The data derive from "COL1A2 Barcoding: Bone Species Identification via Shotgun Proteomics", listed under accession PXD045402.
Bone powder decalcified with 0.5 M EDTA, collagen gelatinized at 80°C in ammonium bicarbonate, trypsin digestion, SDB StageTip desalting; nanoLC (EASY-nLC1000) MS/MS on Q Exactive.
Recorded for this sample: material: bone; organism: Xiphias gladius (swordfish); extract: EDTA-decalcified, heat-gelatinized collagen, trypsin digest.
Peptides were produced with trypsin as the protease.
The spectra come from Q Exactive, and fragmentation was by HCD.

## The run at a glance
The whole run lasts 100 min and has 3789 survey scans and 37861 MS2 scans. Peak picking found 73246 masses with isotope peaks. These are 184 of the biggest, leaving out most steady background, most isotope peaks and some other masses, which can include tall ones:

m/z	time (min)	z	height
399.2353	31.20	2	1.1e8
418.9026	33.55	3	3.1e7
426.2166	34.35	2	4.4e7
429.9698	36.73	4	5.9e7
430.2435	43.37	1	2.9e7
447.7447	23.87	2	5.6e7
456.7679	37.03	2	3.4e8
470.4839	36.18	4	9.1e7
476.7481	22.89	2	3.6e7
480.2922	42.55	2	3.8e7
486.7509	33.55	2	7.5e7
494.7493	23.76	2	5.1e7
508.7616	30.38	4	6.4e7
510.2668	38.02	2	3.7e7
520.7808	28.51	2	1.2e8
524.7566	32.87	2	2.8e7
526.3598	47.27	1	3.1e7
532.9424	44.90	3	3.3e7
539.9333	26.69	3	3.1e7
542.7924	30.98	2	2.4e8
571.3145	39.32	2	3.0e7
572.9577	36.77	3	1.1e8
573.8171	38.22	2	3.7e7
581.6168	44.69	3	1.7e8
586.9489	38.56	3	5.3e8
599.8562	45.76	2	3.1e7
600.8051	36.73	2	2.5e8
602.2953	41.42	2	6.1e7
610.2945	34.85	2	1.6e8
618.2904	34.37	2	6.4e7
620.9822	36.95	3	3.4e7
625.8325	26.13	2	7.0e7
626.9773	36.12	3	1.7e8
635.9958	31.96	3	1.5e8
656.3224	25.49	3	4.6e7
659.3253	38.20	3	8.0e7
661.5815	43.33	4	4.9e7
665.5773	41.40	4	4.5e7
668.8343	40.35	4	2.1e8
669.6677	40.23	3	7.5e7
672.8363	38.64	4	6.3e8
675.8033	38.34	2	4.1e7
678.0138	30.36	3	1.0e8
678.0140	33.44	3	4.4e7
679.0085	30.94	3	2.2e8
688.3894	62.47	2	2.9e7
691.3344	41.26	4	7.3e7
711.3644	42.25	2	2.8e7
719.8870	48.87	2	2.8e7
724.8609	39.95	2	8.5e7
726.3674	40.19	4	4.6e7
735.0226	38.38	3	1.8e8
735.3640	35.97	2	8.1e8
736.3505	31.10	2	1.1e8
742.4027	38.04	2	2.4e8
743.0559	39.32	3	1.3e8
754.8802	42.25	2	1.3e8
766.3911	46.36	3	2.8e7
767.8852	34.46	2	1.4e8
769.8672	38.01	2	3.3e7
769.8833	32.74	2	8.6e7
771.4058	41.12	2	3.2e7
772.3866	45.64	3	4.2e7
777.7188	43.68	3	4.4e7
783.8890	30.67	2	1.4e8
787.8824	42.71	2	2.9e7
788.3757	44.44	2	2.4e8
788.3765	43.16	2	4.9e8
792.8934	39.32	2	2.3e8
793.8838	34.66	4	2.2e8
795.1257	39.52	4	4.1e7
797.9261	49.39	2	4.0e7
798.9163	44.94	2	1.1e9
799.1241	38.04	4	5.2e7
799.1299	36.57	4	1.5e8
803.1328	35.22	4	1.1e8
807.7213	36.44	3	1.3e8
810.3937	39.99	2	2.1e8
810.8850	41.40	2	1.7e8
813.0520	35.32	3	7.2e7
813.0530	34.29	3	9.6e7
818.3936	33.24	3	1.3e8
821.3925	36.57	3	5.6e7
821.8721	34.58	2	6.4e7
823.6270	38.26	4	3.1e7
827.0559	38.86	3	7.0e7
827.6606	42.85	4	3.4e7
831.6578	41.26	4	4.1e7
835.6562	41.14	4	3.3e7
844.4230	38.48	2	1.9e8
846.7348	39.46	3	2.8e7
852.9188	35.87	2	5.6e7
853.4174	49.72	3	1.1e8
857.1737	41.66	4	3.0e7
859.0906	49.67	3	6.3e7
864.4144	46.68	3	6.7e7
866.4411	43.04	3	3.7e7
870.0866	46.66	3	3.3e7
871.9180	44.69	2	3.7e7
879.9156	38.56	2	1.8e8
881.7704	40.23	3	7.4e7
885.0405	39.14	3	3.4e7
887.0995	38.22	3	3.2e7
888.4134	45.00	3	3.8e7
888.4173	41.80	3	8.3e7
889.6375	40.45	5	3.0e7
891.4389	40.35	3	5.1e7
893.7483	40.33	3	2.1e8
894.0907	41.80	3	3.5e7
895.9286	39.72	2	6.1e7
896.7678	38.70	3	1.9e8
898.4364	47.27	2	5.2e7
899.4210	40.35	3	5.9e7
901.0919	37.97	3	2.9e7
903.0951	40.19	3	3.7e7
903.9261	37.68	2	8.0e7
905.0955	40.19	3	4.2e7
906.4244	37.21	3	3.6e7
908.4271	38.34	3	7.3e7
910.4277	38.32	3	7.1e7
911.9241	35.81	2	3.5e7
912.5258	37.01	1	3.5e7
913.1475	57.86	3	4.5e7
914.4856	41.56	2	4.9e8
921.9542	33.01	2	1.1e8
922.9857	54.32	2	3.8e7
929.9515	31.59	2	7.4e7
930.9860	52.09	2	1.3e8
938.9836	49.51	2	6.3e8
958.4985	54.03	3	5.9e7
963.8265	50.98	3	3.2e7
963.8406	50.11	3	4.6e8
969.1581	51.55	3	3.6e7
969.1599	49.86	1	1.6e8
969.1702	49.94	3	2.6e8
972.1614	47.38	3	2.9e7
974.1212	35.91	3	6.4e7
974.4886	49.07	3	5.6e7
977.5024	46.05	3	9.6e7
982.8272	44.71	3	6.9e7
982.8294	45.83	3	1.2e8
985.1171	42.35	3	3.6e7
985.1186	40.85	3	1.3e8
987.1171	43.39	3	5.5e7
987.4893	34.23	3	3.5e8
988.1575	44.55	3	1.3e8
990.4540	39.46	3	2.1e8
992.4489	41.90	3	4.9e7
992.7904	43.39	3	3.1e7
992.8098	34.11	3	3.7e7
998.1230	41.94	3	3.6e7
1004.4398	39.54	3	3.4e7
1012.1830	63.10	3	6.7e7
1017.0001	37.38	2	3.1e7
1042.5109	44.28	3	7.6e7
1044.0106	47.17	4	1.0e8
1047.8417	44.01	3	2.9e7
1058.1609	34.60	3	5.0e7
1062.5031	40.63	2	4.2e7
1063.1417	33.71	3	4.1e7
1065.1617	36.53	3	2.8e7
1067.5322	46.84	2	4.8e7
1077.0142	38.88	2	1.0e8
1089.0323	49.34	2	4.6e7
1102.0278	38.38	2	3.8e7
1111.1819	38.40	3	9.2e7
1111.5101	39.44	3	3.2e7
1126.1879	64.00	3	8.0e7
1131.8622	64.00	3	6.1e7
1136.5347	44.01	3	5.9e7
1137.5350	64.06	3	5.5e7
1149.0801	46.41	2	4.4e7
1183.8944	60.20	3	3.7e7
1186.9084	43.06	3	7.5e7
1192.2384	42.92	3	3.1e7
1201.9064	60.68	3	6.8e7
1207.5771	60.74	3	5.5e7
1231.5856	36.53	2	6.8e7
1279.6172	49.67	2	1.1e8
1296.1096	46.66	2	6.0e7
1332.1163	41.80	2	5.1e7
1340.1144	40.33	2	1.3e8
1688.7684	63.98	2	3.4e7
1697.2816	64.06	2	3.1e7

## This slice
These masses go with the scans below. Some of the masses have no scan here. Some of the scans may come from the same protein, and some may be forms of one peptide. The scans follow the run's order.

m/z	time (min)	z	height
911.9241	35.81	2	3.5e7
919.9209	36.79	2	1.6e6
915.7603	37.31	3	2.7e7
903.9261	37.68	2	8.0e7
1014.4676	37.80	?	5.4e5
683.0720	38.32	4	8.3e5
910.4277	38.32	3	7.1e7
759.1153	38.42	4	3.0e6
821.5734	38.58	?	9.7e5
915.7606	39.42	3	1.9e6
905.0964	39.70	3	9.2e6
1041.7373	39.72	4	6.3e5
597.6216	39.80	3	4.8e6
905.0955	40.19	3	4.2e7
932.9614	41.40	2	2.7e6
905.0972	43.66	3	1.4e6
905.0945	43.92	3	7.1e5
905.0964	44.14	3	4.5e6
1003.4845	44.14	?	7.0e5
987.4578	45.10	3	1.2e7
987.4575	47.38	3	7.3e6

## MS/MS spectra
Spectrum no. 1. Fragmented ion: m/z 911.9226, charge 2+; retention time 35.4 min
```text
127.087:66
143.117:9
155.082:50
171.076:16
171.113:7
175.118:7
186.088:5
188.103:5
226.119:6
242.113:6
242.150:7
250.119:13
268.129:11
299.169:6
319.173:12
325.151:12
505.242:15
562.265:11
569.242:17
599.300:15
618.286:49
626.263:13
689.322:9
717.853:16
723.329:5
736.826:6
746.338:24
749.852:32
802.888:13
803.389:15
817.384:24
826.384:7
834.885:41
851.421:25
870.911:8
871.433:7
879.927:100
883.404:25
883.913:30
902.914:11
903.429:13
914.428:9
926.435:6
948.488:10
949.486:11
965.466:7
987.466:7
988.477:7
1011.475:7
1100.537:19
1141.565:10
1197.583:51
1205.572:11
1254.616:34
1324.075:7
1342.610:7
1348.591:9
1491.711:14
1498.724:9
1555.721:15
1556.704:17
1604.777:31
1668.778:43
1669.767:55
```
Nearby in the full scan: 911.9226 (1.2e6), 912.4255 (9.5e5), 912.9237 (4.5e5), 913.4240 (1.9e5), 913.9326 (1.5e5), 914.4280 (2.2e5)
Proposed peptide: GPP[Oxidation]GPM[Oxidation]GPP[Oxidation]GLAGAP[Oxidation]GESGR, 0.60; or GPP[Oxidation]GP[Oxidation]MGPP[Oxidation]GLAGAP[Oxidation]GESGR, 0.15
These differ only in where the modification sits.
Annotation, taking the likeliest candidate:
127.087 a2
143.117 int. GL-28
155.082 b2
171.076 int. P[Oxidation]G
171.113 int. GL
175.118 y1
242.113 int. GAP[Oxidation]
242.150 int. GLA
250.119 b3-18
268.129 b3
319.173 y3
325.151 b4
505.242 y5
562.265 b7-64
569.242 b6
599.300 y13^2+
618.286 y6
626.263 b7
689.322 y7
717.853 y16-64^2+
746.338 y8
749.852 y16^2+
802.888 y18-64^2+
803.389 y18-64^2+ isotope
817.384 y9
826.384 y18-17^2+
834.885 y18^2+
851.421 y19-64^2+
879.927 p-64^2+
883.404 y19^2+
883.913 y19^2+ isotope
902.914 p-18^2+
1100.537 y12
1141.565 b14-64
1197.583 y13
1205.572 b14
1254.616 y14
1498.724 y16
1555.721 y17
1604.777 y18-64
1668.778 y18
1669.767 y18 isotope

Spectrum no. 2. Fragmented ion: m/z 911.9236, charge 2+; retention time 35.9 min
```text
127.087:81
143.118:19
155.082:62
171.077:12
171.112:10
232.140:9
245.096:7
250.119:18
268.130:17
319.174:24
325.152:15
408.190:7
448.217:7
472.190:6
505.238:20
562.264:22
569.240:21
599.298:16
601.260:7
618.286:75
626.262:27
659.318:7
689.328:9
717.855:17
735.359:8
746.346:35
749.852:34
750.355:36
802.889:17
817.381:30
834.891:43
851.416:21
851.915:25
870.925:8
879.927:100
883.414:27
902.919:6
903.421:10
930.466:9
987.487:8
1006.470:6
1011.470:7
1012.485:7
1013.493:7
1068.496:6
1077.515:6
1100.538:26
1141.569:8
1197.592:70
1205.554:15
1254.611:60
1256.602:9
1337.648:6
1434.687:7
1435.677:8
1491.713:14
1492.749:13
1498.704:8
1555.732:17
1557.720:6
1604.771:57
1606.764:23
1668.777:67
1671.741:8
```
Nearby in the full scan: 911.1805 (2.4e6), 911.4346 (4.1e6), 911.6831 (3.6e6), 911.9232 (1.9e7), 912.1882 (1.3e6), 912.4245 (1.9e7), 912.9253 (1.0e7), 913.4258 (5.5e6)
Proposed peptide: GPP[Oxidation]GPM[Oxidation]GPP[Oxidation]GLAGAP[Oxidation]GESGR, 0.60; or GPP[Oxidation]GP[Oxidation]MGPP[Oxidation]GLAGAP[Oxidation]GESGR, 0.30
These differ only in where the modification sits.
Annotation, taking the likeliest candidate:
127.087 a2
143.118 int. GL-28
155.082 b2
171.077 int. P[Oxidation]G
171.112 int. GL
232.140 y2
245.096 int. PM[Oxidation]
250.119 b3-18
268.130 b3
319.174 y3
325.152 b4
448.217 y4
472.190 int. P[Oxidation]GPM[Oxidation]G
505.238 y5
562.264 b7-64
569.240 b6
599.298 y13^2+
601.260 y6-17
618.286 y6
626.262 b7
659.318 b8-64
689.328 y7
717.855 y16-64^2+
746.346 y8
749.852 y16^2+
750.355 y16^2+ isotope
802.889 y18-64^2+
817.381 y9
834.891 y18^2+
851.416 y19-64^2+
851.915 y19-64^2+ isotope
879.927 p-64^2+
883.414 y19^2+
902.919 p-18^2+
903.421 p-17^2+
930.466 y10
987.487 y11
1006.470 b11
1077.515 b12
1100.538 y12
1141.569 b14-64
1197.592 y13
1254.611 y14
1337.648 y15-64
1498.704 y16
1555.732 y17
1604.771 y18-64
1668.777 y18

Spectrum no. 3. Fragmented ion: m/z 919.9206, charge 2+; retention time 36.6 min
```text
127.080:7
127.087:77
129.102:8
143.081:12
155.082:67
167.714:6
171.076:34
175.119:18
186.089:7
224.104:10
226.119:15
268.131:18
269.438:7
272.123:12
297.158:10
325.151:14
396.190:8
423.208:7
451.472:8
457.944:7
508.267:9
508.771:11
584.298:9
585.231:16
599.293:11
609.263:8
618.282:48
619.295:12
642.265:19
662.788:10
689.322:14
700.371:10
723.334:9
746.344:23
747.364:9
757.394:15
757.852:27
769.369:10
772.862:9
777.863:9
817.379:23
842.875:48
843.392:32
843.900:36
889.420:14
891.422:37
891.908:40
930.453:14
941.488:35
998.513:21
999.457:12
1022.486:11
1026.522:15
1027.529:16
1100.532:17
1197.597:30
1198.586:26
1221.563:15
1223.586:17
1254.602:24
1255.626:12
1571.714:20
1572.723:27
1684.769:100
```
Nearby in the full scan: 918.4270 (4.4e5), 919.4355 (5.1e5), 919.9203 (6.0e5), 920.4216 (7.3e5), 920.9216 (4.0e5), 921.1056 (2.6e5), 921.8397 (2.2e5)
Proposed peptide: GPP[Oxidation]GP[Oxidation]M[Oxidation]GPP[Oxidation]GLAGAP[Oxidation]GESGR, 0.75
Annotation:
127.087 a2
143.081 int. P[Oxidation]G-28
155.082 b2
171.076 int. P[Oxidation]G
175.119 y1
268.131 b3
297.158 a4
325.151 b4
585.231 b6
599.293 y13^2+
618.282 y6
619.295 y14-17^2+
642.265 b7
689.322 y7
746.344 y8
757.852 y16^2+
817.379 y9
842.875 y18^2+
891.422 y19^2+
930.453 y10
1100.532 y12
1197.597 y13
1221.563 b14
1254.602 y14
1571.714 y17
1572.723 y17 isotope
1684.769 y18

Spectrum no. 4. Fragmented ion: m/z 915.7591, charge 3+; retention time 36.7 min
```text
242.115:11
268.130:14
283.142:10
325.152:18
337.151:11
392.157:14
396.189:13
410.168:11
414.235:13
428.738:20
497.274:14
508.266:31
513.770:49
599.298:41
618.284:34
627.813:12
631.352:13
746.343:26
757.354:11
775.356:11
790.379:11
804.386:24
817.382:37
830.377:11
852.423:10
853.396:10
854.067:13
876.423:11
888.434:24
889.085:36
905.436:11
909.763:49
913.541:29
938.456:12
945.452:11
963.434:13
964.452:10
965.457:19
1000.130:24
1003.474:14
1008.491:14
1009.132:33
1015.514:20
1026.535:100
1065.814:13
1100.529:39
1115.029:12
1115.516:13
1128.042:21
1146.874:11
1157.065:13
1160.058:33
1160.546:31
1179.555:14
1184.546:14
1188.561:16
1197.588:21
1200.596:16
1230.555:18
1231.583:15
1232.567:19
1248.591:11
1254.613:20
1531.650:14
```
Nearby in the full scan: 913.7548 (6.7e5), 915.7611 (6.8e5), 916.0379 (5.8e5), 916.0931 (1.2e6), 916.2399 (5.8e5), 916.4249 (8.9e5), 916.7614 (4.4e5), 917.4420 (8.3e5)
Proposed peptide: QGPGGPSGERGPP[Oxidation]GP[Oxidation]MGPP[Oxidation]GLAGAP[Oxidation]GESGR, 0.15; or QGPGGPSGERGPP[Oxidation]GPM[Oxidation]GPP[Oxidation]GLAGAP[Oxidation]GESGR, 0.15
These differ only in where the modification sits.
Annotation, taking the likeliest candidate:
242.115 int. GPS
268.130 int. GPP[Oxidation]
283.142 b3
325.152 int. GPP[Oxidation]G
396.189 int. PGGPS
599.298 y13^2+
618.284 y6
627.813 y14^2+
746.343 y8
817.382 y9
854.067 y28^3+
905.436 b10-18
909.763 p-18^3+
963.434 b11-17
1100.529 y12
1197.588 y13
1230.555 b14-17
1254.613 y14
1531.650 b17-17

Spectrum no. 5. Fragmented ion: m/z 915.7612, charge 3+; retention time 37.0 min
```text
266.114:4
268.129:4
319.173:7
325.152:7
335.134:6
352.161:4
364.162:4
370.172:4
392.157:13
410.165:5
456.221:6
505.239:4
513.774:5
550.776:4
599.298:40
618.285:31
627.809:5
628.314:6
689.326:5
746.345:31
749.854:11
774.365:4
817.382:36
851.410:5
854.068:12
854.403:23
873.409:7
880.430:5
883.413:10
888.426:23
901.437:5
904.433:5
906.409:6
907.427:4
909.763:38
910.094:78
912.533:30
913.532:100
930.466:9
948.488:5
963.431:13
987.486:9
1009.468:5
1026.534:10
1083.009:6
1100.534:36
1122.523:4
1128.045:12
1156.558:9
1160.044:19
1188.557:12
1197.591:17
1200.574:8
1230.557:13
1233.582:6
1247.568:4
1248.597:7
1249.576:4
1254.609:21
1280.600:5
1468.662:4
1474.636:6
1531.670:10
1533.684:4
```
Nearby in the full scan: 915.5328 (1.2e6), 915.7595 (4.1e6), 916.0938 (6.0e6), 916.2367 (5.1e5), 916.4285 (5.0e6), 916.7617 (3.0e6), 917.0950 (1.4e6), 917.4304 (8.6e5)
Proposed peptide: QGPGGPSGERGPP[Oxidation]GP[Oxidation]MGPP[Oxidation]GLAGAP[Oxidation]GESGR, 0.40; or QGPGGPSGERGPP[Oxidation]GPM[Oxidation]GPP[Oxidation]GLAGAP[Oxidation]GESGR, 0.30
These differ only in where the modification sits.
Annotation, taking the likeliest candidate:
266.114 b3-17
268.129 int. GPP[Oxidation]
319.173 y3
325.152 int. GPP[Oxidation]G
505.239 y5
550.776 y12^2+
599.298 y13^2+
618.285 y6
627.809 y14^2+
628.314 y14^2+ isotope
689.326 y7
746.345 y8
749.854 y16^2+
817.382 y9
854.068 y28^3+
854.403 y28^3+ isotope
883.413 y19^2+
906.409 b10-17
909.763 p-18^3+
910.094 p-17^3+
930.466 y10
963.431 b11-17
987.486 y11
1083.009 y23^2+
1100.534 y12
1197.591 y13
1230.557 b14-17
1247.568 b14
1254.609 y14
1280.600 y28^2+
1474.636 b16-17
1531.670 b17-17

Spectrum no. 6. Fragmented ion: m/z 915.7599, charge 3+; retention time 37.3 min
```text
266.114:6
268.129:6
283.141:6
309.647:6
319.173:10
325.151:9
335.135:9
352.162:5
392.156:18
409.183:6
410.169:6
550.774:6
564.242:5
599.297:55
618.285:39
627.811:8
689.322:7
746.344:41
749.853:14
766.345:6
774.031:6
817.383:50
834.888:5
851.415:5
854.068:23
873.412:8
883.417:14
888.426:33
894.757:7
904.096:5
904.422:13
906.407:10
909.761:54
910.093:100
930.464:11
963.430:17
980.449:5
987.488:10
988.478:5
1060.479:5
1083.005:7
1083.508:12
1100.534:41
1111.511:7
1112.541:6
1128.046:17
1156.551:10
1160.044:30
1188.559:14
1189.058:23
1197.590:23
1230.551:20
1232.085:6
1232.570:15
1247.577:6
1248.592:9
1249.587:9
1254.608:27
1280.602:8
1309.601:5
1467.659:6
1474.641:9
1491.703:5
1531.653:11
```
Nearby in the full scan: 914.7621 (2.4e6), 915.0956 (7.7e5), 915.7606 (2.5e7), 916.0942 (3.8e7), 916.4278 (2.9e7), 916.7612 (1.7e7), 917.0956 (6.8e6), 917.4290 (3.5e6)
Proposed peptide: QGPGGPSGERGPP[Oxidation]GP[Oxidation]MGPP[Oxidation]GLAGAP[Oxidation]GESGR, 0.45; or QGPGGPSGERGPP[Oxidation]GPM[Oxidation]GPP[Oxidation]GLAGAP[Oxidation]GESGR, 0.30
These differ only in where the modification sits.
Annotation, taking the likeliest candidate:
266.114 b3-17
268.129 int. GPP[Oxidation]
283.141 b3
309.647 y6^2+
319.173 y3
325.151 int. GPP[Oxidation]G
550.774 y12^2+
564.242 b7-17
599.297 y13^2+
618.285 y6
627.811 y14^2+
689.322 y7
746.344 y8
749.853 y16^2+
817.383 y9
834.888 y18^2+
854.068 y28^3+
883.417 y19^2+
906.407 b10-17
909.761 p-18^3+
910.093 p-17^3+
930.464 y10
963.430 b11-17
980.449 b11
987.488 y11
1060.479 b12-17
1083.005 y23^2+
1083.508 y12-17
1100.534 y12
1197.590 y13
1230.551 b14-17
1247.577 b14
1254.608 y14
1280.602 y28^2+
1474.641 b16-17
1531.653 b17-17

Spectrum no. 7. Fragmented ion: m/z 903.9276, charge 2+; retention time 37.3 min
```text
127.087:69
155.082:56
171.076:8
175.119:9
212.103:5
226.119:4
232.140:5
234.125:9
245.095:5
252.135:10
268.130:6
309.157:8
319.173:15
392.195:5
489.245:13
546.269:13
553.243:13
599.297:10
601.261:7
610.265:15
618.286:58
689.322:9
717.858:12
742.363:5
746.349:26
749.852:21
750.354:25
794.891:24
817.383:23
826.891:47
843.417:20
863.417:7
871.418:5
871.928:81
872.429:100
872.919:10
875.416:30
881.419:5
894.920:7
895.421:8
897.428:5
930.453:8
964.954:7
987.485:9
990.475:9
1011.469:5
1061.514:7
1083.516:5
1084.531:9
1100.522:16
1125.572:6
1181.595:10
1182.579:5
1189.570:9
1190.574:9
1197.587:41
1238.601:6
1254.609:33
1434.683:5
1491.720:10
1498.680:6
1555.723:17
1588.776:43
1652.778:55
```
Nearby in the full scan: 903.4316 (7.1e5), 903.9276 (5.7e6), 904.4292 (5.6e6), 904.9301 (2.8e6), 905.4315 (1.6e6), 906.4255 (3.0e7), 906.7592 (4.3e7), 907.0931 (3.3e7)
Proposed peptide: GPPGPM[Oxidation]GPP[Oxidation]GLAGAP[Oxidation]GESGR, 0.55; or GPPGP[Oxidation]MGPP[Oxidation]GLAGAP[Oxidation]GESGR, 0.15
These differ only in where the modification sits.
Annotation, taking the likeliest candidate:
127.087 a2
155.082 b2
171.076 int. P[Oxidation]G
175.119 y1
232.140 y2
234.125 b3-18
245.095 int. PM[Oxidation]
252.135 b3
268.130 int. GPP[Oxidation]
309.157 b4
319.173 y3
489.245 b6-64
546.269 b7-64
553.243 b6
599.297 y13^2+
601.261 y6-17
610.265 b7
618.286 y6
689.322 y7
717.858 y16-64^2+
746.349 y8
749.852 y16^2+
750.354 y16^2+ isotope
794.891 y18-64^2+
817.383 y9
826.891 y18^2+
843.417 y19-64^2+
871.928 p-64^2+
872.429 p-64^2+ isotope
875.416 y19^2+
894.920 p-18^2+
895.421 p-17^2+
987.485 y11
990.475 b11
1061.514 b12
1083.516 y12-17
1100.522 y12
1125.572 b14-64
1189.570 b14
1190.574 b14 isotope
1197.587 y13
1254.609 y14
1491.720 y17-64
1555.723 y17
1588.776 y18-64
1652.778 y18

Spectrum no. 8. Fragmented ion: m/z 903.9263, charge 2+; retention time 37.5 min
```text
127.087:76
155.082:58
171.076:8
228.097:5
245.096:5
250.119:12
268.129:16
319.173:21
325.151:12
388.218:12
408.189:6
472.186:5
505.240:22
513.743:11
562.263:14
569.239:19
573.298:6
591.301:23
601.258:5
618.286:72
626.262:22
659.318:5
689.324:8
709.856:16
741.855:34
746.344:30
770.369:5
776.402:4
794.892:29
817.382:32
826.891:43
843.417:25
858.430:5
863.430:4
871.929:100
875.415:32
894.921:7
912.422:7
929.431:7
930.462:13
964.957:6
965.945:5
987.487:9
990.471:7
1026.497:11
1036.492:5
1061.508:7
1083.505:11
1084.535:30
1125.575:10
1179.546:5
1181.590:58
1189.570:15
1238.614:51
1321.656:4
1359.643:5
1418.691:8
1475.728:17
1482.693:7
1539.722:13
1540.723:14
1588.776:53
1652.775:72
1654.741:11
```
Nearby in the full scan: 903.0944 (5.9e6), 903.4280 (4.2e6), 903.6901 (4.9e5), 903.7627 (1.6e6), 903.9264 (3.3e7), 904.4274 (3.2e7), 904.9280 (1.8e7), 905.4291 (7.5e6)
Proposed peptide: GPP[Oxidation]GPM[Oxidation]GPPGLAGAP[Oxidation]GESGR, 0.60; or GPP[Oxidation]GP[Oxidation]MGPPGLAGAP[Oxidation]GESGR, 0.30
These differ only in where the modification sits.
Annotation, taking the likeliest candidate:
127.087 a2
155.082 b2
171.076 int. P[Oxidation]G
245.096 int. PM[Oxidation]
250.119 b3-18
268.129 b3
319.173 y3
325.151 b4
472.186 int. P[Oxidation]GPM[Oxidation]G
505.240 y5
562.263 b7-64
569.239 b6
591.301 y13^2+
601.258 y6-17
618.286 y6
626.262 b7
659.318 b8-64
689.324 y7
709.856 y16-64^2+
741.855 y16^2+
746.344 y8
770.369 y17^2+
794.892 y18-64^2+
817.382 y9
826.891 y18^2+
843.417 y19-64^2+
871.929 p-64^2+
875.415 y19^2+
894.921 p-18^2+
930.462 y10
987.487 y11
990.471 b11
1061.508 b12
1084.535 y12
1125.575 b14-64
1181.590 y13
1189.570 b14
1238.614 y14
1321.656 y15-64
1359.643 b16
1475.728 y17-64
1482.693 y16
1539.722 y17
1540.723 y17 isotope
1588.776 y18-64
1652.775 y18

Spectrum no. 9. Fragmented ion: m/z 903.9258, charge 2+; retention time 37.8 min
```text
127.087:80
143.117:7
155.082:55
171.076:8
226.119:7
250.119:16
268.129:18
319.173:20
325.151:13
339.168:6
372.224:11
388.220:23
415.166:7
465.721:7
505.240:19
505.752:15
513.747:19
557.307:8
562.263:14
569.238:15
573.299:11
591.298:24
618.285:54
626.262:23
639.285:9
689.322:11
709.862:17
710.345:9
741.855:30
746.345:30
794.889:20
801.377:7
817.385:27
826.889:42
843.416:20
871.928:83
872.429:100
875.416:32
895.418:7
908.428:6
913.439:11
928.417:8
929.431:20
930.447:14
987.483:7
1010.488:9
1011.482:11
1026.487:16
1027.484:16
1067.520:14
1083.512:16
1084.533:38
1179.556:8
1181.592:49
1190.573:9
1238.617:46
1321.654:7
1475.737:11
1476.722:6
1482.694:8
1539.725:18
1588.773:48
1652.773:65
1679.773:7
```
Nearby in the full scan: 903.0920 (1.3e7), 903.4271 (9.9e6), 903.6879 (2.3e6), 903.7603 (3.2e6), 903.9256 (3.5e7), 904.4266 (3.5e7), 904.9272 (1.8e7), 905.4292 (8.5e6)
Proposed peptide: GPP[Oxidation]GPM[Oxidation]GPPGLAGAP[Oxidation]GESGR, 0.60; or GPP[Oxidation]GP[Oxidation]MGPPGLAGAP[Oxidation]GESGR, 0.30
These differ only in where the modification sits.
Annotation, taking the likeliest candidate:
127.087 a2
155.082 b2
171.076 int. P[Oxidation]G
250.119 b3-18
268.129 b3
319.173 y3
325.151 b4
415.166 int. P[Oxidation]GPM[Oxidation]
505.240 y5
562.263 b7-64
569.238 b6
591.298 y13^2+
618.285 y6
626.262 b7
689.322 y7
741.855 y16^2+
746.345 y8
794.889 y18-64^2+
817.385 y9
826.889 y18^2+
843.416 y19-64^2+
871.928 p-64^2+
872.429 p-64^2+ isotope
875.416 y19^2+
895.418 p-17^2+
913.439 y10-17
987.483 y11
1067.520 y12-17
1084.533 y12
1181.592 y13
1238.617 y14
1321.654 y15-64
1482.694 y16
1539.725 y17
1588.773 y18-64
1652.773 y18

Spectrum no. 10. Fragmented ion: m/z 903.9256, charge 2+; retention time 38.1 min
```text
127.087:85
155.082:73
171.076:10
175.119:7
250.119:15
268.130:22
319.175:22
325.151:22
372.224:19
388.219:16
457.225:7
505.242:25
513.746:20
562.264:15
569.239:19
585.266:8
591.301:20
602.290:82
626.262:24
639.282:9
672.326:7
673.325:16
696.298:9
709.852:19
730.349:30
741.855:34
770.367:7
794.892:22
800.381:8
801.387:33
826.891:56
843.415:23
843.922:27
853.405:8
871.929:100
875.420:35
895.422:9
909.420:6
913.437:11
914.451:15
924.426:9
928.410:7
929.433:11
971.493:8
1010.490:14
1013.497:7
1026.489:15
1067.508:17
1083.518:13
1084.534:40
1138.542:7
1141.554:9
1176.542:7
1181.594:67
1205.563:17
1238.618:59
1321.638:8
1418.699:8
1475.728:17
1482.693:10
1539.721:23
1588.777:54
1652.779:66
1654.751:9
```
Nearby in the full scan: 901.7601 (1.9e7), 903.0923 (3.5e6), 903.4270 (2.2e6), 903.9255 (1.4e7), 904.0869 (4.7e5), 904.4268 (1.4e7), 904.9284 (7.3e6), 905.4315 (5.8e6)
Proposed peptide: GPP[Oxidation]GPM[Oxidation]GPP[Oxidation]GLAGAPGESGR, 0.60; or GPP[Oxidation]GP[Oxidation]MGPP[Oxidation]GLAGAPGESGR, 0.30
These differ only in where the modification sits.
Annotation, taking the likeliest candidate:
127.087 a2
155.082 b2
171.076 int. P[Oxidation]G
175.119 y1
250.119 b3-18
268.130 b3
319.175 y3
325.151 b4
505.242 y5
562.264 b7-64
569.239 b6
585.266 y6-17
591.301 y13^2+
602.290 y6
626.262 b7
673.325 y7
709.852 y16-64^2+
730.349 y8
741.855 y16^2+
770.367 y17^2+
794.892 y18-64^2+
801.387 y9
826.891 y18^2+
843.415 y19-64^2+
843.922 y19-64^2+ isotope
871.929 p-64^2+
875.420 y19^2+
895.422 p-17^2+
971.493 y11
1067.508 y12-17
1084.534 y12
1181.594 y13
1205.563 b14
1238.618 y14
1418.699 y16-64
1475.728 y17-64
1482.693 y16
1539.721 y17
1588.777 y18-64
1652.779 y18

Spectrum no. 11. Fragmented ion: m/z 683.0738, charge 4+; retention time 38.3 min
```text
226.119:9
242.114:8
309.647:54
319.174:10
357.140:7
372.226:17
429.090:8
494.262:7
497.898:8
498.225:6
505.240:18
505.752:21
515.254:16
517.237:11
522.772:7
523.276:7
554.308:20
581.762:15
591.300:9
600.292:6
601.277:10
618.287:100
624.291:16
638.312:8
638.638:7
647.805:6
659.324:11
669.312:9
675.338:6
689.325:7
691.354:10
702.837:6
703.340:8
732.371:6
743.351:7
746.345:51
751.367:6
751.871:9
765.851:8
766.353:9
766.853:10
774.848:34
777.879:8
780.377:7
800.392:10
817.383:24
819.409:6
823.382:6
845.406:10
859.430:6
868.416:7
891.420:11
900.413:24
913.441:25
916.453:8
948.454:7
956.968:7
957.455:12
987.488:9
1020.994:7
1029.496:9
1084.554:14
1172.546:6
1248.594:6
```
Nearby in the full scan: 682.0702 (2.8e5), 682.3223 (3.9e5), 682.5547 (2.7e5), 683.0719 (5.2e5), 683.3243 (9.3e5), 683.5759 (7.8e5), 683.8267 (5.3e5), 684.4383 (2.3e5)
Proposed peptide: QGPGGPSGERGPP[Oxidation]GPM[Oxidation]GPPGLAGAP[Oxidation]GESGR, 0.05; or QGP[Oxidation]GGPSGERGPPGPM[Oxidation]GPPGLAGAP[Oxidation]GESGR, 0.05; or QGP[Oxidation]GGPSGERGPP[Oxidation]GPMGPPGLAGAP[Oxidation]GESGR, 0.05; or QGPGGPSGERGPP[Oxidation]GP[Oxidation]MGPPGLAGAP[Oxidation]GESGR, 0.05
These differ only in where the modification sits.
Annotation, taking the likeliest candidate:
242.114 int. GPS
309.647 y6^2+
319.174 y3
505.240 y5
591.300 y13^2+
618.287 y6
624.291 b14^2+
689.325 y7
746.345 y8
765.851 b17-18^2+
766.353 b17-18^2+ isotope
766.853 b17-18^2+ 2nd isotope
774.848 b17^2+
817.383 y9
823.382 b18^2+
891.420 b20-18^2+
900.413 b20^2+
913.441 y10-17
948.454 b21-17^2+
956.968 b21^2+
987.488 y11
1020.994 b23^2+
1084.554 y12
1172.546 b13-18

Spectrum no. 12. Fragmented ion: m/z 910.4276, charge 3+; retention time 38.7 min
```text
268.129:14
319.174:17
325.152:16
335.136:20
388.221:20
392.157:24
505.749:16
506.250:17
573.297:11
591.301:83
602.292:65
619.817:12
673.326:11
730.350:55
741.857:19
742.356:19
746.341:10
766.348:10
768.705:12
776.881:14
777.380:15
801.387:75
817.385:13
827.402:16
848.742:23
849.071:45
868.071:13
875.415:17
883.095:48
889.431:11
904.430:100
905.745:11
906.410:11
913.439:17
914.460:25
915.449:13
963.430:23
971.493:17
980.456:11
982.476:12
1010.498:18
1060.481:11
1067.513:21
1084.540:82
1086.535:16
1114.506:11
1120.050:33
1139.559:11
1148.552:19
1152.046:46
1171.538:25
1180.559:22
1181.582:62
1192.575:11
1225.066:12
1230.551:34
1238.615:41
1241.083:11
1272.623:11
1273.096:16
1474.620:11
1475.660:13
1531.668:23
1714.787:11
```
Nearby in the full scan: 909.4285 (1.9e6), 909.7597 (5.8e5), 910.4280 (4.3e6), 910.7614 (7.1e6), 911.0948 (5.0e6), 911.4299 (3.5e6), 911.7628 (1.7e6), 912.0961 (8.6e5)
Proposed peptide: QGPGGPSGERGPP[Oxidation]GP[Oxidation]MGPP[Oxidation]GLAGAPGESGR, 0.20; or QGPGGPSGERGPP[Oxidation]GPM[Oxidation]GPP[Oxidation]GLAGAPGESGR, 0.15
These differ only in where the modification sits.
Annotation, taking the likeliest candidate:
268.129 int. GPP[Oxidation]
319.174 y3
325.152 int. GPP[Oxidation]G
591.301 y13^2+
602.292 y6
619.817 y14^2+
673.326 y7
730.350 y8
741.857 y16^2+
742.356 y16^2+ isotope
746.341 b16^2+
801.387 y9
848.742 y28^3+
849.071 y28^3+ isotope
875.415 y19^2+
904.430 p-18^3+
906.410 b10-17
914.460 y10
963.430 b11-17
971.493 y11
980.456 b11
1060.481 b12-17
1067.513 y12-17
1084.540 y12
1181.582 y13
1230.551 b14-17
1238.615 y14
1531.668 b17-17

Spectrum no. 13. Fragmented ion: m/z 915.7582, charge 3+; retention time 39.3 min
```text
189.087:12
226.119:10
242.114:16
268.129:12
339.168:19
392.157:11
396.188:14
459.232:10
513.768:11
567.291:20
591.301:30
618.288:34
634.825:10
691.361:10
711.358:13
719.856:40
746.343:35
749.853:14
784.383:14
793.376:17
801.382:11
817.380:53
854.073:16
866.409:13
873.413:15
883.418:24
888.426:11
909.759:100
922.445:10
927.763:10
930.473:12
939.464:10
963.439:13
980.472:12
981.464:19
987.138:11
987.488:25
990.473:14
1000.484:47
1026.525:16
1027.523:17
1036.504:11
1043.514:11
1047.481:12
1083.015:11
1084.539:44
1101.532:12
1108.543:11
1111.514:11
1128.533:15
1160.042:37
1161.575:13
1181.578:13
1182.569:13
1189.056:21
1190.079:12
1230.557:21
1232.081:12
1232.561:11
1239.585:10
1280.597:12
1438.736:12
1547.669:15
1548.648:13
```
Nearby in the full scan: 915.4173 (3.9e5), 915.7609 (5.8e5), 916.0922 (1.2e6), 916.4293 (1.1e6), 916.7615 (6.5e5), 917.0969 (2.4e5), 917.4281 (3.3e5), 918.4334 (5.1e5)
Proposed peptide: QGPGGPSGERGPP[Oxidation]GP[Oxidation]M[Oxidation]GPPGLAGAP[Oxidation]GESGR, 0.30
Annotation:
242.114 int. GPS
268.129 int. GPP[Oxidation]
396.188 int. PGGPS
591.301 y13^2+
618.288 y6
746.343 y8
749.853 y16^2+
817.380 y9
854.073 y28^3+
883.418 y19^2+
909.759 p-18^3+
930.473 y10
963.439 b11-17
980.472 b11
981.464 y21-17^2+
987.488 y11
1000.484 b22^2+
1083.015 y23^2+
1084.539 y12
1181.578 y13
1230.557 b14-17
1232.081 y27^2+
1280.597 y28^2+
1547.669 b17-17

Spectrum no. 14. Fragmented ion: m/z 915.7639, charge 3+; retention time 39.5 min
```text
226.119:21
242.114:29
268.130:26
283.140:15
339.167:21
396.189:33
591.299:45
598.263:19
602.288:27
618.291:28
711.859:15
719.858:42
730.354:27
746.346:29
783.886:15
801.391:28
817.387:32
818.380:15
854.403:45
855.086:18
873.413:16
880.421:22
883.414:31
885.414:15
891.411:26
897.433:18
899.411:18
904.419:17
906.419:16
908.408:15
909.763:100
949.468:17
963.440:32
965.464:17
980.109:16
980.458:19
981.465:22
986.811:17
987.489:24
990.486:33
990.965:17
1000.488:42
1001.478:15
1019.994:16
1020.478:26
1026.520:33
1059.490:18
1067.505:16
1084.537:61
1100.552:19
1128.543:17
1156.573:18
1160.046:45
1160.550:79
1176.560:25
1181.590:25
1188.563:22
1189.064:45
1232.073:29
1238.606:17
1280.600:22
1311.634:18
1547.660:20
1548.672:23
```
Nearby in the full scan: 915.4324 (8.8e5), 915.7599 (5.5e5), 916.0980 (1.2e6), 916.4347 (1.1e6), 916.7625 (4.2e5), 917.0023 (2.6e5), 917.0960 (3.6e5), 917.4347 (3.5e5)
Proposed peptide: QGPGGPSGERGPP[Oxidation]GP[Oxidation]M[Oxidation]GPPGLAGAP[Oxidation]GESGR, 0.15; or QGPGGPSGERGP[Oxidation]P[Oxidation]GPM[Oxidation]GPPGLAGAP[Oxidation]GESGR, 0.10; or QGPGGPSGERGP[Oxidation]P[Oxidation]GP[Oxidation]MGPPGLAGAP[Oxidation]GESGR, 0.10
These differ only in where the modification sits.
Annotation, taking the likeliest candidate:
242.114 int. GPS
268.130 int. GPP[Oxidation]
283.140 b3
396.189 int. PGGPS
591.299 y13^2+
618.291 y6
746.346 y8
817.387 y9
883.414 y19^2+
899.411 b20-18^2+
906.419 b10-17
908.408 b20^2+
909.763 p-18^3+
963.440 b11-17
980.458 b11
981.465 y21-17^2+
987.489 y11
1000.488 b22^2+
1019.994 b23-18^2+
1020.478 b23-17^2+
1059.490 b12-18
1067.505 y12-17
1084.537 y12
1181.590 y13
1232.073 y27^2+
1238.606 y14
1280.600 y28^2+
1547.660 b17-17
1548.672 b17-17 isotope

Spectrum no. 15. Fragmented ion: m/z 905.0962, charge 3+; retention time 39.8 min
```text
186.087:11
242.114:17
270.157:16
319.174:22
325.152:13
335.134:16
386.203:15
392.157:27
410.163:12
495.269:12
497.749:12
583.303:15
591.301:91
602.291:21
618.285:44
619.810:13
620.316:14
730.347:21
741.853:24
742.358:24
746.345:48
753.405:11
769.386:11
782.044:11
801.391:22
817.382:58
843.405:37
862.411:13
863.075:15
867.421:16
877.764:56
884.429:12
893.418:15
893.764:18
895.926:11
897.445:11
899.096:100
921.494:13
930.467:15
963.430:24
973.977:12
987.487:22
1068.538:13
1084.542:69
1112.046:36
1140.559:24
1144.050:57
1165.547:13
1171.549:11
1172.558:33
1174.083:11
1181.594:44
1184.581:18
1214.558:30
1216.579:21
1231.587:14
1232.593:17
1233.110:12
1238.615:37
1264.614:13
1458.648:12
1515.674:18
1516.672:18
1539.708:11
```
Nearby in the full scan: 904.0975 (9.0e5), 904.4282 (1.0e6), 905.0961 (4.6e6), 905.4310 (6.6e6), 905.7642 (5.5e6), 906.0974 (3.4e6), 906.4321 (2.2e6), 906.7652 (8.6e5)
Proposed peptide: QGPGGPSGERGPPGP[Oxidation]MGPPGLAGAP[Oxidation]GESGR, 0.50; or QGPGGPSGERGPPGPM[Oxidation]GPPGLAGAP[Oxidation]GESGR, 0.25
These differ only in where the modification sits.
Annotation, taking the likeliest candidate:
186.087 b2
242.114 int. GPS
319.174 y3
591.301 y13^2+
618.285 y6
619.810 y14^2+
620.316 y14^2+ isotope
741.853 y16^2+
742.358 y16^2+ isotope
746.345 y8
817.382 y9
843.405 y28^3+
862.411 y29^3+
867.421 y19^2+
895.926 y20^2+
899.096 p-18^3+
930.467 y10
963.430 b11-17
973.977 y21^2+
987.487 y11
1084.542 y12
1181.594 y13
1214.558 b14-17
1231.587 b14
1232.593 b14 isotope
1238.615 y14
1264.614 y28^2+
1458.648 b16-17
1515.674 b17-17
1516.672 b17-17 isotope

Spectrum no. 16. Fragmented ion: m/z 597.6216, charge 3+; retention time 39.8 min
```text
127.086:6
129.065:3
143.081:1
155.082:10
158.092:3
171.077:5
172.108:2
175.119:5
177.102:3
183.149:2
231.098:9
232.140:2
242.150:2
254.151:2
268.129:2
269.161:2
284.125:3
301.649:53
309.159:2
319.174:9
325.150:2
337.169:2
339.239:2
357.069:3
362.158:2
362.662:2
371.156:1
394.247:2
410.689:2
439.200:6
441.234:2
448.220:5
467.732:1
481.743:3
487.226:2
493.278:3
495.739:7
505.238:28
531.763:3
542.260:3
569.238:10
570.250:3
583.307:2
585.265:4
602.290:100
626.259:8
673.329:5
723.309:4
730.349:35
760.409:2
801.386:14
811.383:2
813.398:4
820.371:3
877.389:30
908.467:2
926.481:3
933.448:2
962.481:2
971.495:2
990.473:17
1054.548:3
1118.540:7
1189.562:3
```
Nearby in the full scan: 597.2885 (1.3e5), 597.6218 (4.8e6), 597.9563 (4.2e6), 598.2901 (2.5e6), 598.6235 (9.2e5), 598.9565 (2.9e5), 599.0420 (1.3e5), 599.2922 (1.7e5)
Proposed peptide: GPP[Oxidation]GPM[Oxidation]GPPGLAGAPGESGR, 0.45; or GPP[Oxidation]GP[Oxidation]MGPPGLAGAPGESGR, 0.20
These differ only in where the modification sits.
Annotation, taking the likeliest candidate:
127.086 a2
129.065 int. AG
143.081 int. P[Oxidation]G-28
155.082 b2
158.092 y1-17
171.077 int. P[Oxidation]G
175.119 y1
232.140 y2
242.150 int. GLA
268.129 b3
284.125 int. PGE
301.649 y6^2+
309.159 int. GPPG
319.174 y3
325.150 b4
337.169 y7^2+
371.156 int. PGES
448.220 y4
487.226 y5-18
493.278 int. PPGLAG
505.238 y5
569.238 b6
583.307 y13^2+
585.265 y6-17
602.290 y6
626.259 b7
673.329 y7
723.309 b8
730.349 y8
801.386 y9
820.371 b9
877.389 b10
962.481 a11
971.495 y11
990.473 b11
1118.540 b13
1189.562 b14

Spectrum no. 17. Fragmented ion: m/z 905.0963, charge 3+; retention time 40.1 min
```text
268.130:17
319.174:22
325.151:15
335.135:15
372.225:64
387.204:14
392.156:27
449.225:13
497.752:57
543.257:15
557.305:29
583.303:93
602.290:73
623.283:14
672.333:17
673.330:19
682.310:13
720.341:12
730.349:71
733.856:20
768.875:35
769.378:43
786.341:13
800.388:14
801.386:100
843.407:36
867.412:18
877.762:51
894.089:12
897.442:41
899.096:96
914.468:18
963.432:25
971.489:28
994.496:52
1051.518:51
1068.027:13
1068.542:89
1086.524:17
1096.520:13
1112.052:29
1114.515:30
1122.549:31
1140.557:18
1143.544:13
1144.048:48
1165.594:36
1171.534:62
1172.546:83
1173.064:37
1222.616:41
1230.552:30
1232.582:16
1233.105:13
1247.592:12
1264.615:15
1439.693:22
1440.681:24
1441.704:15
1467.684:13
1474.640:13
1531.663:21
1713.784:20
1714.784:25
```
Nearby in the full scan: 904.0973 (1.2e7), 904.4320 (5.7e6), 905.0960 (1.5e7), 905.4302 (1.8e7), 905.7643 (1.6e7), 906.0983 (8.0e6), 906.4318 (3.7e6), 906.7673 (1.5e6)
Proposed peptide: QGPGGPSGERGPP[Oxidation]GP[Oxidation]MGPPGLAGAPGESGR, 0.20; or QGPGGPSGERGPP[Oxidation]GPM[Oxidation]GPPGLAGAPGESGR, 0.15
These differ only in where the modification sits.
Annotation, taking the likeliest candidate:
268.130 int. GPP[Oxidation]
319.174 y3
325.151 int. GPP[Oxidation]G
449.225 y10-17^2+
583.303 y13^2+
602.290 y6
673.330 y7
730.349 y8
733.856 y16^2+
801.386 y9
843.407 y28^3+
867.412 y19^2+
897.442 y10-17
899.096 p-18^3+
914.468 y10
963.432 b11-17
971.489 y11
1051.518 y12-17
1068.542 y12
1096.520 b25-17^2+
1165.594 y13
1172.546 b13-18
1222.616 y14
1230.552 b14-17
1232.582 b28-18^2+
1247.592 b14
1264.615 y28^2+
1474.640 b16-17
1531.663 b17-17

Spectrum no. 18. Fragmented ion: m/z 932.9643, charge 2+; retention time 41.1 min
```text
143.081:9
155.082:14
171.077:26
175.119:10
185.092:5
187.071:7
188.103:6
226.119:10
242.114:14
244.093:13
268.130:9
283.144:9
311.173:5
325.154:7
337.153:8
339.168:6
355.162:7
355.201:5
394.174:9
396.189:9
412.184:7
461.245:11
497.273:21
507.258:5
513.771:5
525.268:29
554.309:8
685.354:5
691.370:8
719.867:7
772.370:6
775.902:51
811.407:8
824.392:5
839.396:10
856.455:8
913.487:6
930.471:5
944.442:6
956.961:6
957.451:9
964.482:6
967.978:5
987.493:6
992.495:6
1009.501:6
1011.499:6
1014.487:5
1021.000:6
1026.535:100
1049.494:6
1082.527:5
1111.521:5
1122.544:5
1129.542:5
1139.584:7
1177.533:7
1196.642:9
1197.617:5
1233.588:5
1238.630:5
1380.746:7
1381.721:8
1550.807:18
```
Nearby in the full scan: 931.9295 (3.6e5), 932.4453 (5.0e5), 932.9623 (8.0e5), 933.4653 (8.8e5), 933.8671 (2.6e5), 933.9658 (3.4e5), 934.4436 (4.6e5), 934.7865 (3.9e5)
Proposed peptide: GEPGAAGARGAPGERGGPGSR as its M+1 isotope, 0.70
Annotation:
175.119 y1
187.071 b2
394.174 b5-18
412.184 b5
525.268 b13^2+
824.392 b10
992.495 b12
1049.494 b13
1381.721 y15

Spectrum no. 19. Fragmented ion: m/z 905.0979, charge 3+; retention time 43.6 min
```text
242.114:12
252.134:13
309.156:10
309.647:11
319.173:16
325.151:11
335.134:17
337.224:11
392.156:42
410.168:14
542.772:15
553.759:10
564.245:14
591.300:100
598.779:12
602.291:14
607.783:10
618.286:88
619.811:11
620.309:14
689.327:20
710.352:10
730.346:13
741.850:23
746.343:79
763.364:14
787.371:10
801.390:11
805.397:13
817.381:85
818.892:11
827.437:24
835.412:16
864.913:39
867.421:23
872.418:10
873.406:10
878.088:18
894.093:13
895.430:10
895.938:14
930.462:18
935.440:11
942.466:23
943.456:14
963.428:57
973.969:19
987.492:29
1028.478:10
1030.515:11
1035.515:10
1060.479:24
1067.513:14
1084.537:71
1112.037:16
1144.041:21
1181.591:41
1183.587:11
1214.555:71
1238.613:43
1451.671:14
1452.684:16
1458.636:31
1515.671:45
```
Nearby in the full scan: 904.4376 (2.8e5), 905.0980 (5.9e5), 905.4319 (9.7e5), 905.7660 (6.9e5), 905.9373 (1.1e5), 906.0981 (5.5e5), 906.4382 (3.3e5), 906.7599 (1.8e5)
Proposed peptide: QGPGGPSGERGPP[Oxidation]GPMGPPGLAGAP[Oxidation]GESGR, 0.30; or QGPGGPSGERGPPGP[Oxidation]MGPPGLAGAP[Oxidation]GESGR, 0.30; or QGPGGPSGERGPPGPM[Oxidation]GPPGLAGAP[Oxidation]GESGR, 0.15
These differ only in where the modification sits.
Annotation, taking the likeliest candidate:
242.114 int. GPS
252.134 int. GPP
309.156 int. PGGP
309.647 y6^2+
319.173 y3
325.151 int. GPP[Oxidation]G
542.772 y12^2+
564.245 b7-17
591.300 y13^2+
618.286 y6
619.811 y14^2+
620.309 y14^2+ isotope
689.327 y7
746.343 y8
817.381 y9
818.892 y18^2+
867.421 y19^2+
895.938 y20^2+
930.462 y10
963.428 b11-17
973.969 y21^2+
987.492 y11
1060.479 b12-17
1067.513 y12-17
1084.537 y12
1181.591 y13
1238.613 y14
1458.636 b16-17
1515.671 b17-17

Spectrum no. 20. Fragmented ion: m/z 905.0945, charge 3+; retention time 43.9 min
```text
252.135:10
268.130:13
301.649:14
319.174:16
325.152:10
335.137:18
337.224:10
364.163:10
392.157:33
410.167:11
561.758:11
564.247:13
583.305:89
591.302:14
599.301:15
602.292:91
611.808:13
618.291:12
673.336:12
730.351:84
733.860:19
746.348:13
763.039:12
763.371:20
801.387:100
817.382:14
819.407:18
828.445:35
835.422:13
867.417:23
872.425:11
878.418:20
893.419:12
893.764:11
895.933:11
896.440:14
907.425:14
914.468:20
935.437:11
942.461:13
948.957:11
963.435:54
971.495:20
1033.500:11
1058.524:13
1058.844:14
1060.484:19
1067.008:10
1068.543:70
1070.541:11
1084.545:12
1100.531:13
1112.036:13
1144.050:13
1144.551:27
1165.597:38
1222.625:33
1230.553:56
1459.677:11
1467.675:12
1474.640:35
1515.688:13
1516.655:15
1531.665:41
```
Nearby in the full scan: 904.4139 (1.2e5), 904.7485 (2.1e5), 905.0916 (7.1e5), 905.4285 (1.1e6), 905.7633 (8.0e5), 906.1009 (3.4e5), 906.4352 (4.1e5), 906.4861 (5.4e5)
Proposed peptide: QGPGGPSGERGPP[Oxidation]GPM[Oxidation]GPPGLAGAPGESGR, 0.20; or QGPGGPSGERGPP[Oxidation]GP[Oxidation]MGPPGLAGAPGESGR, 0.20
These differ only in where the modification sits.
Annotation, taking the likeliest candidate:
252.135 int. GPP
268.130 int. GPP[Oxidation]
301.649 y6^2+
319.174 y3
325.152 int. GPP[Oxidation]G
564.247 b7-17
583.305 y13^2+
602.292 y6
611.808 y14^2+
673.336 y7
730.351 y8
733.860 y16^2+
746.348 b16^2+
801.387 y9
835.422 y19-64^2+
867.417 y19^2+
895.933 y20^2+
896.440 y20^2+ isotope
914.468 y10
963.435 b11-17
971.495 y11
1060.484 b12-17
1067.008 y23^2+
1068.543 y12
1165.597 y13
1222.625 y14
1230.553 b14-17
1474.640 b16-17
1531.665 b17-17

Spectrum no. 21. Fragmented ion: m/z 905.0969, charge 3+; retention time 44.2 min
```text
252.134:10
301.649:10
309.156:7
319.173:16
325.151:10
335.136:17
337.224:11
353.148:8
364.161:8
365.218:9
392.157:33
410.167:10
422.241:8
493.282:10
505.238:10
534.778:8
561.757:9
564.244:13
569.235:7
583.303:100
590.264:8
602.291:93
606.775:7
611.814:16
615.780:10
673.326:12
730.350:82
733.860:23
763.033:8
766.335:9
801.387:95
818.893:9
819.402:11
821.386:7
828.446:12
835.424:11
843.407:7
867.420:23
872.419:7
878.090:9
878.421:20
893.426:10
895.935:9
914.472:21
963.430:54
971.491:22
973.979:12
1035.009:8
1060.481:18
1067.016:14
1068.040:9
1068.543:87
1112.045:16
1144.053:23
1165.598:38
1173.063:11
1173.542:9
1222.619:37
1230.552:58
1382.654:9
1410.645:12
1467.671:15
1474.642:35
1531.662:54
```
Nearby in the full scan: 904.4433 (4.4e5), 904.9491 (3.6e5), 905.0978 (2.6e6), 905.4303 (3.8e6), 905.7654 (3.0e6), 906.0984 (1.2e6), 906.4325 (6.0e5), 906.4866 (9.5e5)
Proposed peptide: QGPGGPSGERGPP[Oxidation]GP[Oxidation]MGPPGLAGAPGESGR, 0.45; or QGPGGPSGERGPP[Oxidation]GPM[Oxidation]GPPGLAGAPGESGR, 0.25
These differ only in where the modification sits.
Annotation, taking the likeliest candidate:
252.134 int. GPP
301.649 y6^2+
309.156 int. PGGP
319.173 y3
325.151 int. GPP[Oxidation]G
365.218 int. PPGL
505.238 y5
534.778 y12^2+
564.244 b7-17
583.303 y13^2+
602.291 y6
611.814 y14^2+
615.780 b14-17^2+
673.326 y7
730.350 y8
733.860 y16^2+
766.335 b17-17^2+
801.387 y9
818.893 y18^2+
819.402 y18^2+ isotope
843.407 y28^3+
867.420 y19^2+
895.935 y20^2+
914.472 y10
963.430 b11-17
971.491 y11
973.979 y21^2+
1060.481 b12-17
1067.016 y23^2+
1068.543 y12
1165.598 y13
1173.542 b13-17
1222.619 y14
1230.552 b14-17
1474.642 b16-17
1531.662 b17-17

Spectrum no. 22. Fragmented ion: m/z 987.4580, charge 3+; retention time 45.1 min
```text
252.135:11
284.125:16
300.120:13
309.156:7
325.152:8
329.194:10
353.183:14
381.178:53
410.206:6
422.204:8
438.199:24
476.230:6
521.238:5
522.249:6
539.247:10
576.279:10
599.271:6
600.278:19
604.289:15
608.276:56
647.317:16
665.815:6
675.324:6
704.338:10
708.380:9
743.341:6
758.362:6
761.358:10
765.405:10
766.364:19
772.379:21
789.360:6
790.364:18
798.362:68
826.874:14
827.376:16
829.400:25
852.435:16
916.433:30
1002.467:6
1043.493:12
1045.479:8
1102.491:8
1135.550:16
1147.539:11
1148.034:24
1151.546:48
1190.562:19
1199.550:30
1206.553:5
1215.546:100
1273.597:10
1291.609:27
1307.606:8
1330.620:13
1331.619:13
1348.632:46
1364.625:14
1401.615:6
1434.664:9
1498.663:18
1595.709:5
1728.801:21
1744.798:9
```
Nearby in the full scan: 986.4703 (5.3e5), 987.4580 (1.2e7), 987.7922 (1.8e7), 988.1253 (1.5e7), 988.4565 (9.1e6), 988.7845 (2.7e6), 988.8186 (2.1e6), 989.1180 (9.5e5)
Proposed peptide: GPPGPPGSSGPQGFTGPPGEPGEAGSSGPMGPR as its M+3 isotope, 0.90
Annotation:
252.135 b3
309.156 b4
329.194 y3
600.278 y13^2+
647.317 b8
790.364 y17^2+
916.433 y10
1045.479 y11
1102.491 y12
1199.550 y13

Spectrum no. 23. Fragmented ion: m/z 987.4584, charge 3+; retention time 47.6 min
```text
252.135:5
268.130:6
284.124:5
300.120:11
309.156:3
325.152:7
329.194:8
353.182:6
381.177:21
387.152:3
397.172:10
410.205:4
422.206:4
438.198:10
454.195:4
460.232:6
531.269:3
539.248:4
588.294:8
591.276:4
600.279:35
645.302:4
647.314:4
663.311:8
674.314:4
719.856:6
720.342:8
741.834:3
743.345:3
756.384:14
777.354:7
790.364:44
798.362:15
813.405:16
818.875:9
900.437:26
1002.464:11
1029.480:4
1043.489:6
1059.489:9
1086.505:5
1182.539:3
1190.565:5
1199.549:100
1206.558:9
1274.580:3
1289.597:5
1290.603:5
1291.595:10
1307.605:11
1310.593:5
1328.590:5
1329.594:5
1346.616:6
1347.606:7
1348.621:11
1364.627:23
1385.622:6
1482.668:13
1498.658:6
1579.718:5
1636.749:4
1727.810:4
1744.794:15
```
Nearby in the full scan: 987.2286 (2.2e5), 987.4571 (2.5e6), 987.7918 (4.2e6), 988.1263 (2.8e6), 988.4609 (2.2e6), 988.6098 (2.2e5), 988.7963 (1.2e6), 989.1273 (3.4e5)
Proposed peptide: GPPGPPGSSGPQGFTGPPGEPGEAGSSGPMGPR as its M+3 isotope, 0.90
Annotation:
252.135 b3
284.124 int. PGE
309.156 b4
329.194 y3
353.182 int. TGPP
381.177 int. PPGE
438.198 int. PGEPG
460.232 y4
591.276 y13-18^2+
600.279 y13^2+
647.314 b8
741.834 y16^2+
790.364 y17^2+
818.875 y18^2+
1199.549 y13
1310.593 y14-18
1328.590 y14
1329.594 y14 isotope
1385.622 y15
1482.668 y16
1579.718 y17
1636.749 y18

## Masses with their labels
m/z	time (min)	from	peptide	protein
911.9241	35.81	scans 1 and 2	GPP[Oxidation]GPM[Oxidation]GPP[Oxidation]GLAGAP[Oxidation]GESGR (site uncertain)	a variant or close relative of Collagen alpha-1(I) chain (A0A1S3R8F9)
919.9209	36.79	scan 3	GPP[Oxidation]GP[Oxidation]M[Oxidation]GPP[Oxidation]GLAGAP[Oxidation]GESGR (uncertain)	a variant or close relative of Collagen alpha-1(I) chain (A0A1S3R8F9), if the peptide is right
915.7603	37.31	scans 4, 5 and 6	QGPGGPSGERGPP[Oxidation]GP[Oxidation]MGPP[Oxidation]GLAGAP[Oxidation]GESGR (only a guess)	a variant or close relative of Collagen alpha-1(I) chain (A0A1S3R8F9), if the peptide is right
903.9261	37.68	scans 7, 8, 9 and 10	GPP[Oxidation]GPM[Oxidation]GPPGLAGAP[Oxidation]GESGR (site uncertain)	a variant or close relative of Collagen alpha-1(I) chain (A0A1S3R8F9)
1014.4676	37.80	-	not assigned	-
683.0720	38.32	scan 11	QGPGGPSGERGPP[Oxidation]GPM[Oxidation]GPPGLAGAP[Oxidation]GESGR (only a guess)	a variant or close relative of Collagen alpha-1(I) chain (A0A1S3R8F9), if the peptide is right
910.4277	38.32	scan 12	QGPGGPSGERGPP[Oxidation]GP[Oxidation]MGPP[Oxidation]GLAGAPGESGR (only a guess)	a variant or close relative of Collagen alpha-1(I) chain (A0A1S3R8F9), if the peptide is right
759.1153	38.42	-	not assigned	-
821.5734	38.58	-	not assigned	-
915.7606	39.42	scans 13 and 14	QGPGGPSGERGPP[Oxidation]GP[Oxidation]M[Oxidation]GPPGLAGAP[Oxidation]GESGR (only a guess)	a variant or close relative of Collagen alpha-1(I) chain (A0A1S3R8F9), if the peptide is right
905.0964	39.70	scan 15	QGPGGPSGERGPPGP[Oxidation]MGPPGLAGAP[Oxidation]GESGR (only a guess)	a variant or close relative of Collagen alpha-1(I) chain (A0A1S3R8F9), if the peptide is right
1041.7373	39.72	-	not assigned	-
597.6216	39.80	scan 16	GPP[Oxidation]GPM[Oxidation]GPPGLAGAPGESGR (only a guess)	a variant or close relative of Collagen alpha-1(I) chain (A0A1S3R8F9), if the peptide is right
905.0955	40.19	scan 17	QGPGGPSGERGPP[Oxidation]GP[Oxidation]MGPPGLAGAPGESGR (only a guess)	a variant or close relative of Collagen alpha-1(I) chain (A0A1S3R8F9), if the peptide is right
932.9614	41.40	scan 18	GEPGAAGARGAPGERGGPGSR as its M+1 isotope (uncertain)	Collagen alpha-1(I) chain (A0A1S3R8F9), if the peptide is right
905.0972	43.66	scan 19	QGPGGPSGERGPP[Oxidation]GPMGPPGLAGAP[Oxidation]GESGR (only a guess)	a variant or close relative of Collagen alpha-1(I) chain (A0A1S3R8F9), if the peptide is right
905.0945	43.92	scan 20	QGPGGPSGERGPP[Oxidation]GPM[Oxidation]GPPGLAGAPGESGR (only a guess)	a variant or close relative of Collagen alpha-1(I) chain (A0A1S3R8F9), if the peptide is right
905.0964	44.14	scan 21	QGPGGPSGERGPP[Oxidation]GP[Oxidation]MGPPGLAGAPGESGR (only a guess)	a variant or close relative of Collagen alpha-1(I) chain (A0A1S3R8F9), if the peptide is right
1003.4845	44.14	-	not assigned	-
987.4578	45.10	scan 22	GPPGPPGSSGPQGFTGPPGEPGEAGSSGPMGPR as its M+3 isotope	Collagen alpha-1(I) chain (A0A1S3R8F9)
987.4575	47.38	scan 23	GPPGPPGSSGPQGFTGPPGEPGEAGSSGPMGPR as its M+3 isotope	Collagen alpha-1(I) chain (A0A1S3R8F9)

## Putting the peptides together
- Scans 2, 8, 9, 10, 22 and 23: 2 peptides of Collagen alpha-1(I) chain (LOC106600852, A0A1S3R8F9, Salmo salar) or of its close relatives. Scans 1, 3, 4, 5, 6, 7, 11, 12, 13, 14, 15, 16, 17, 18, 19, 20 and 21 may belong here too.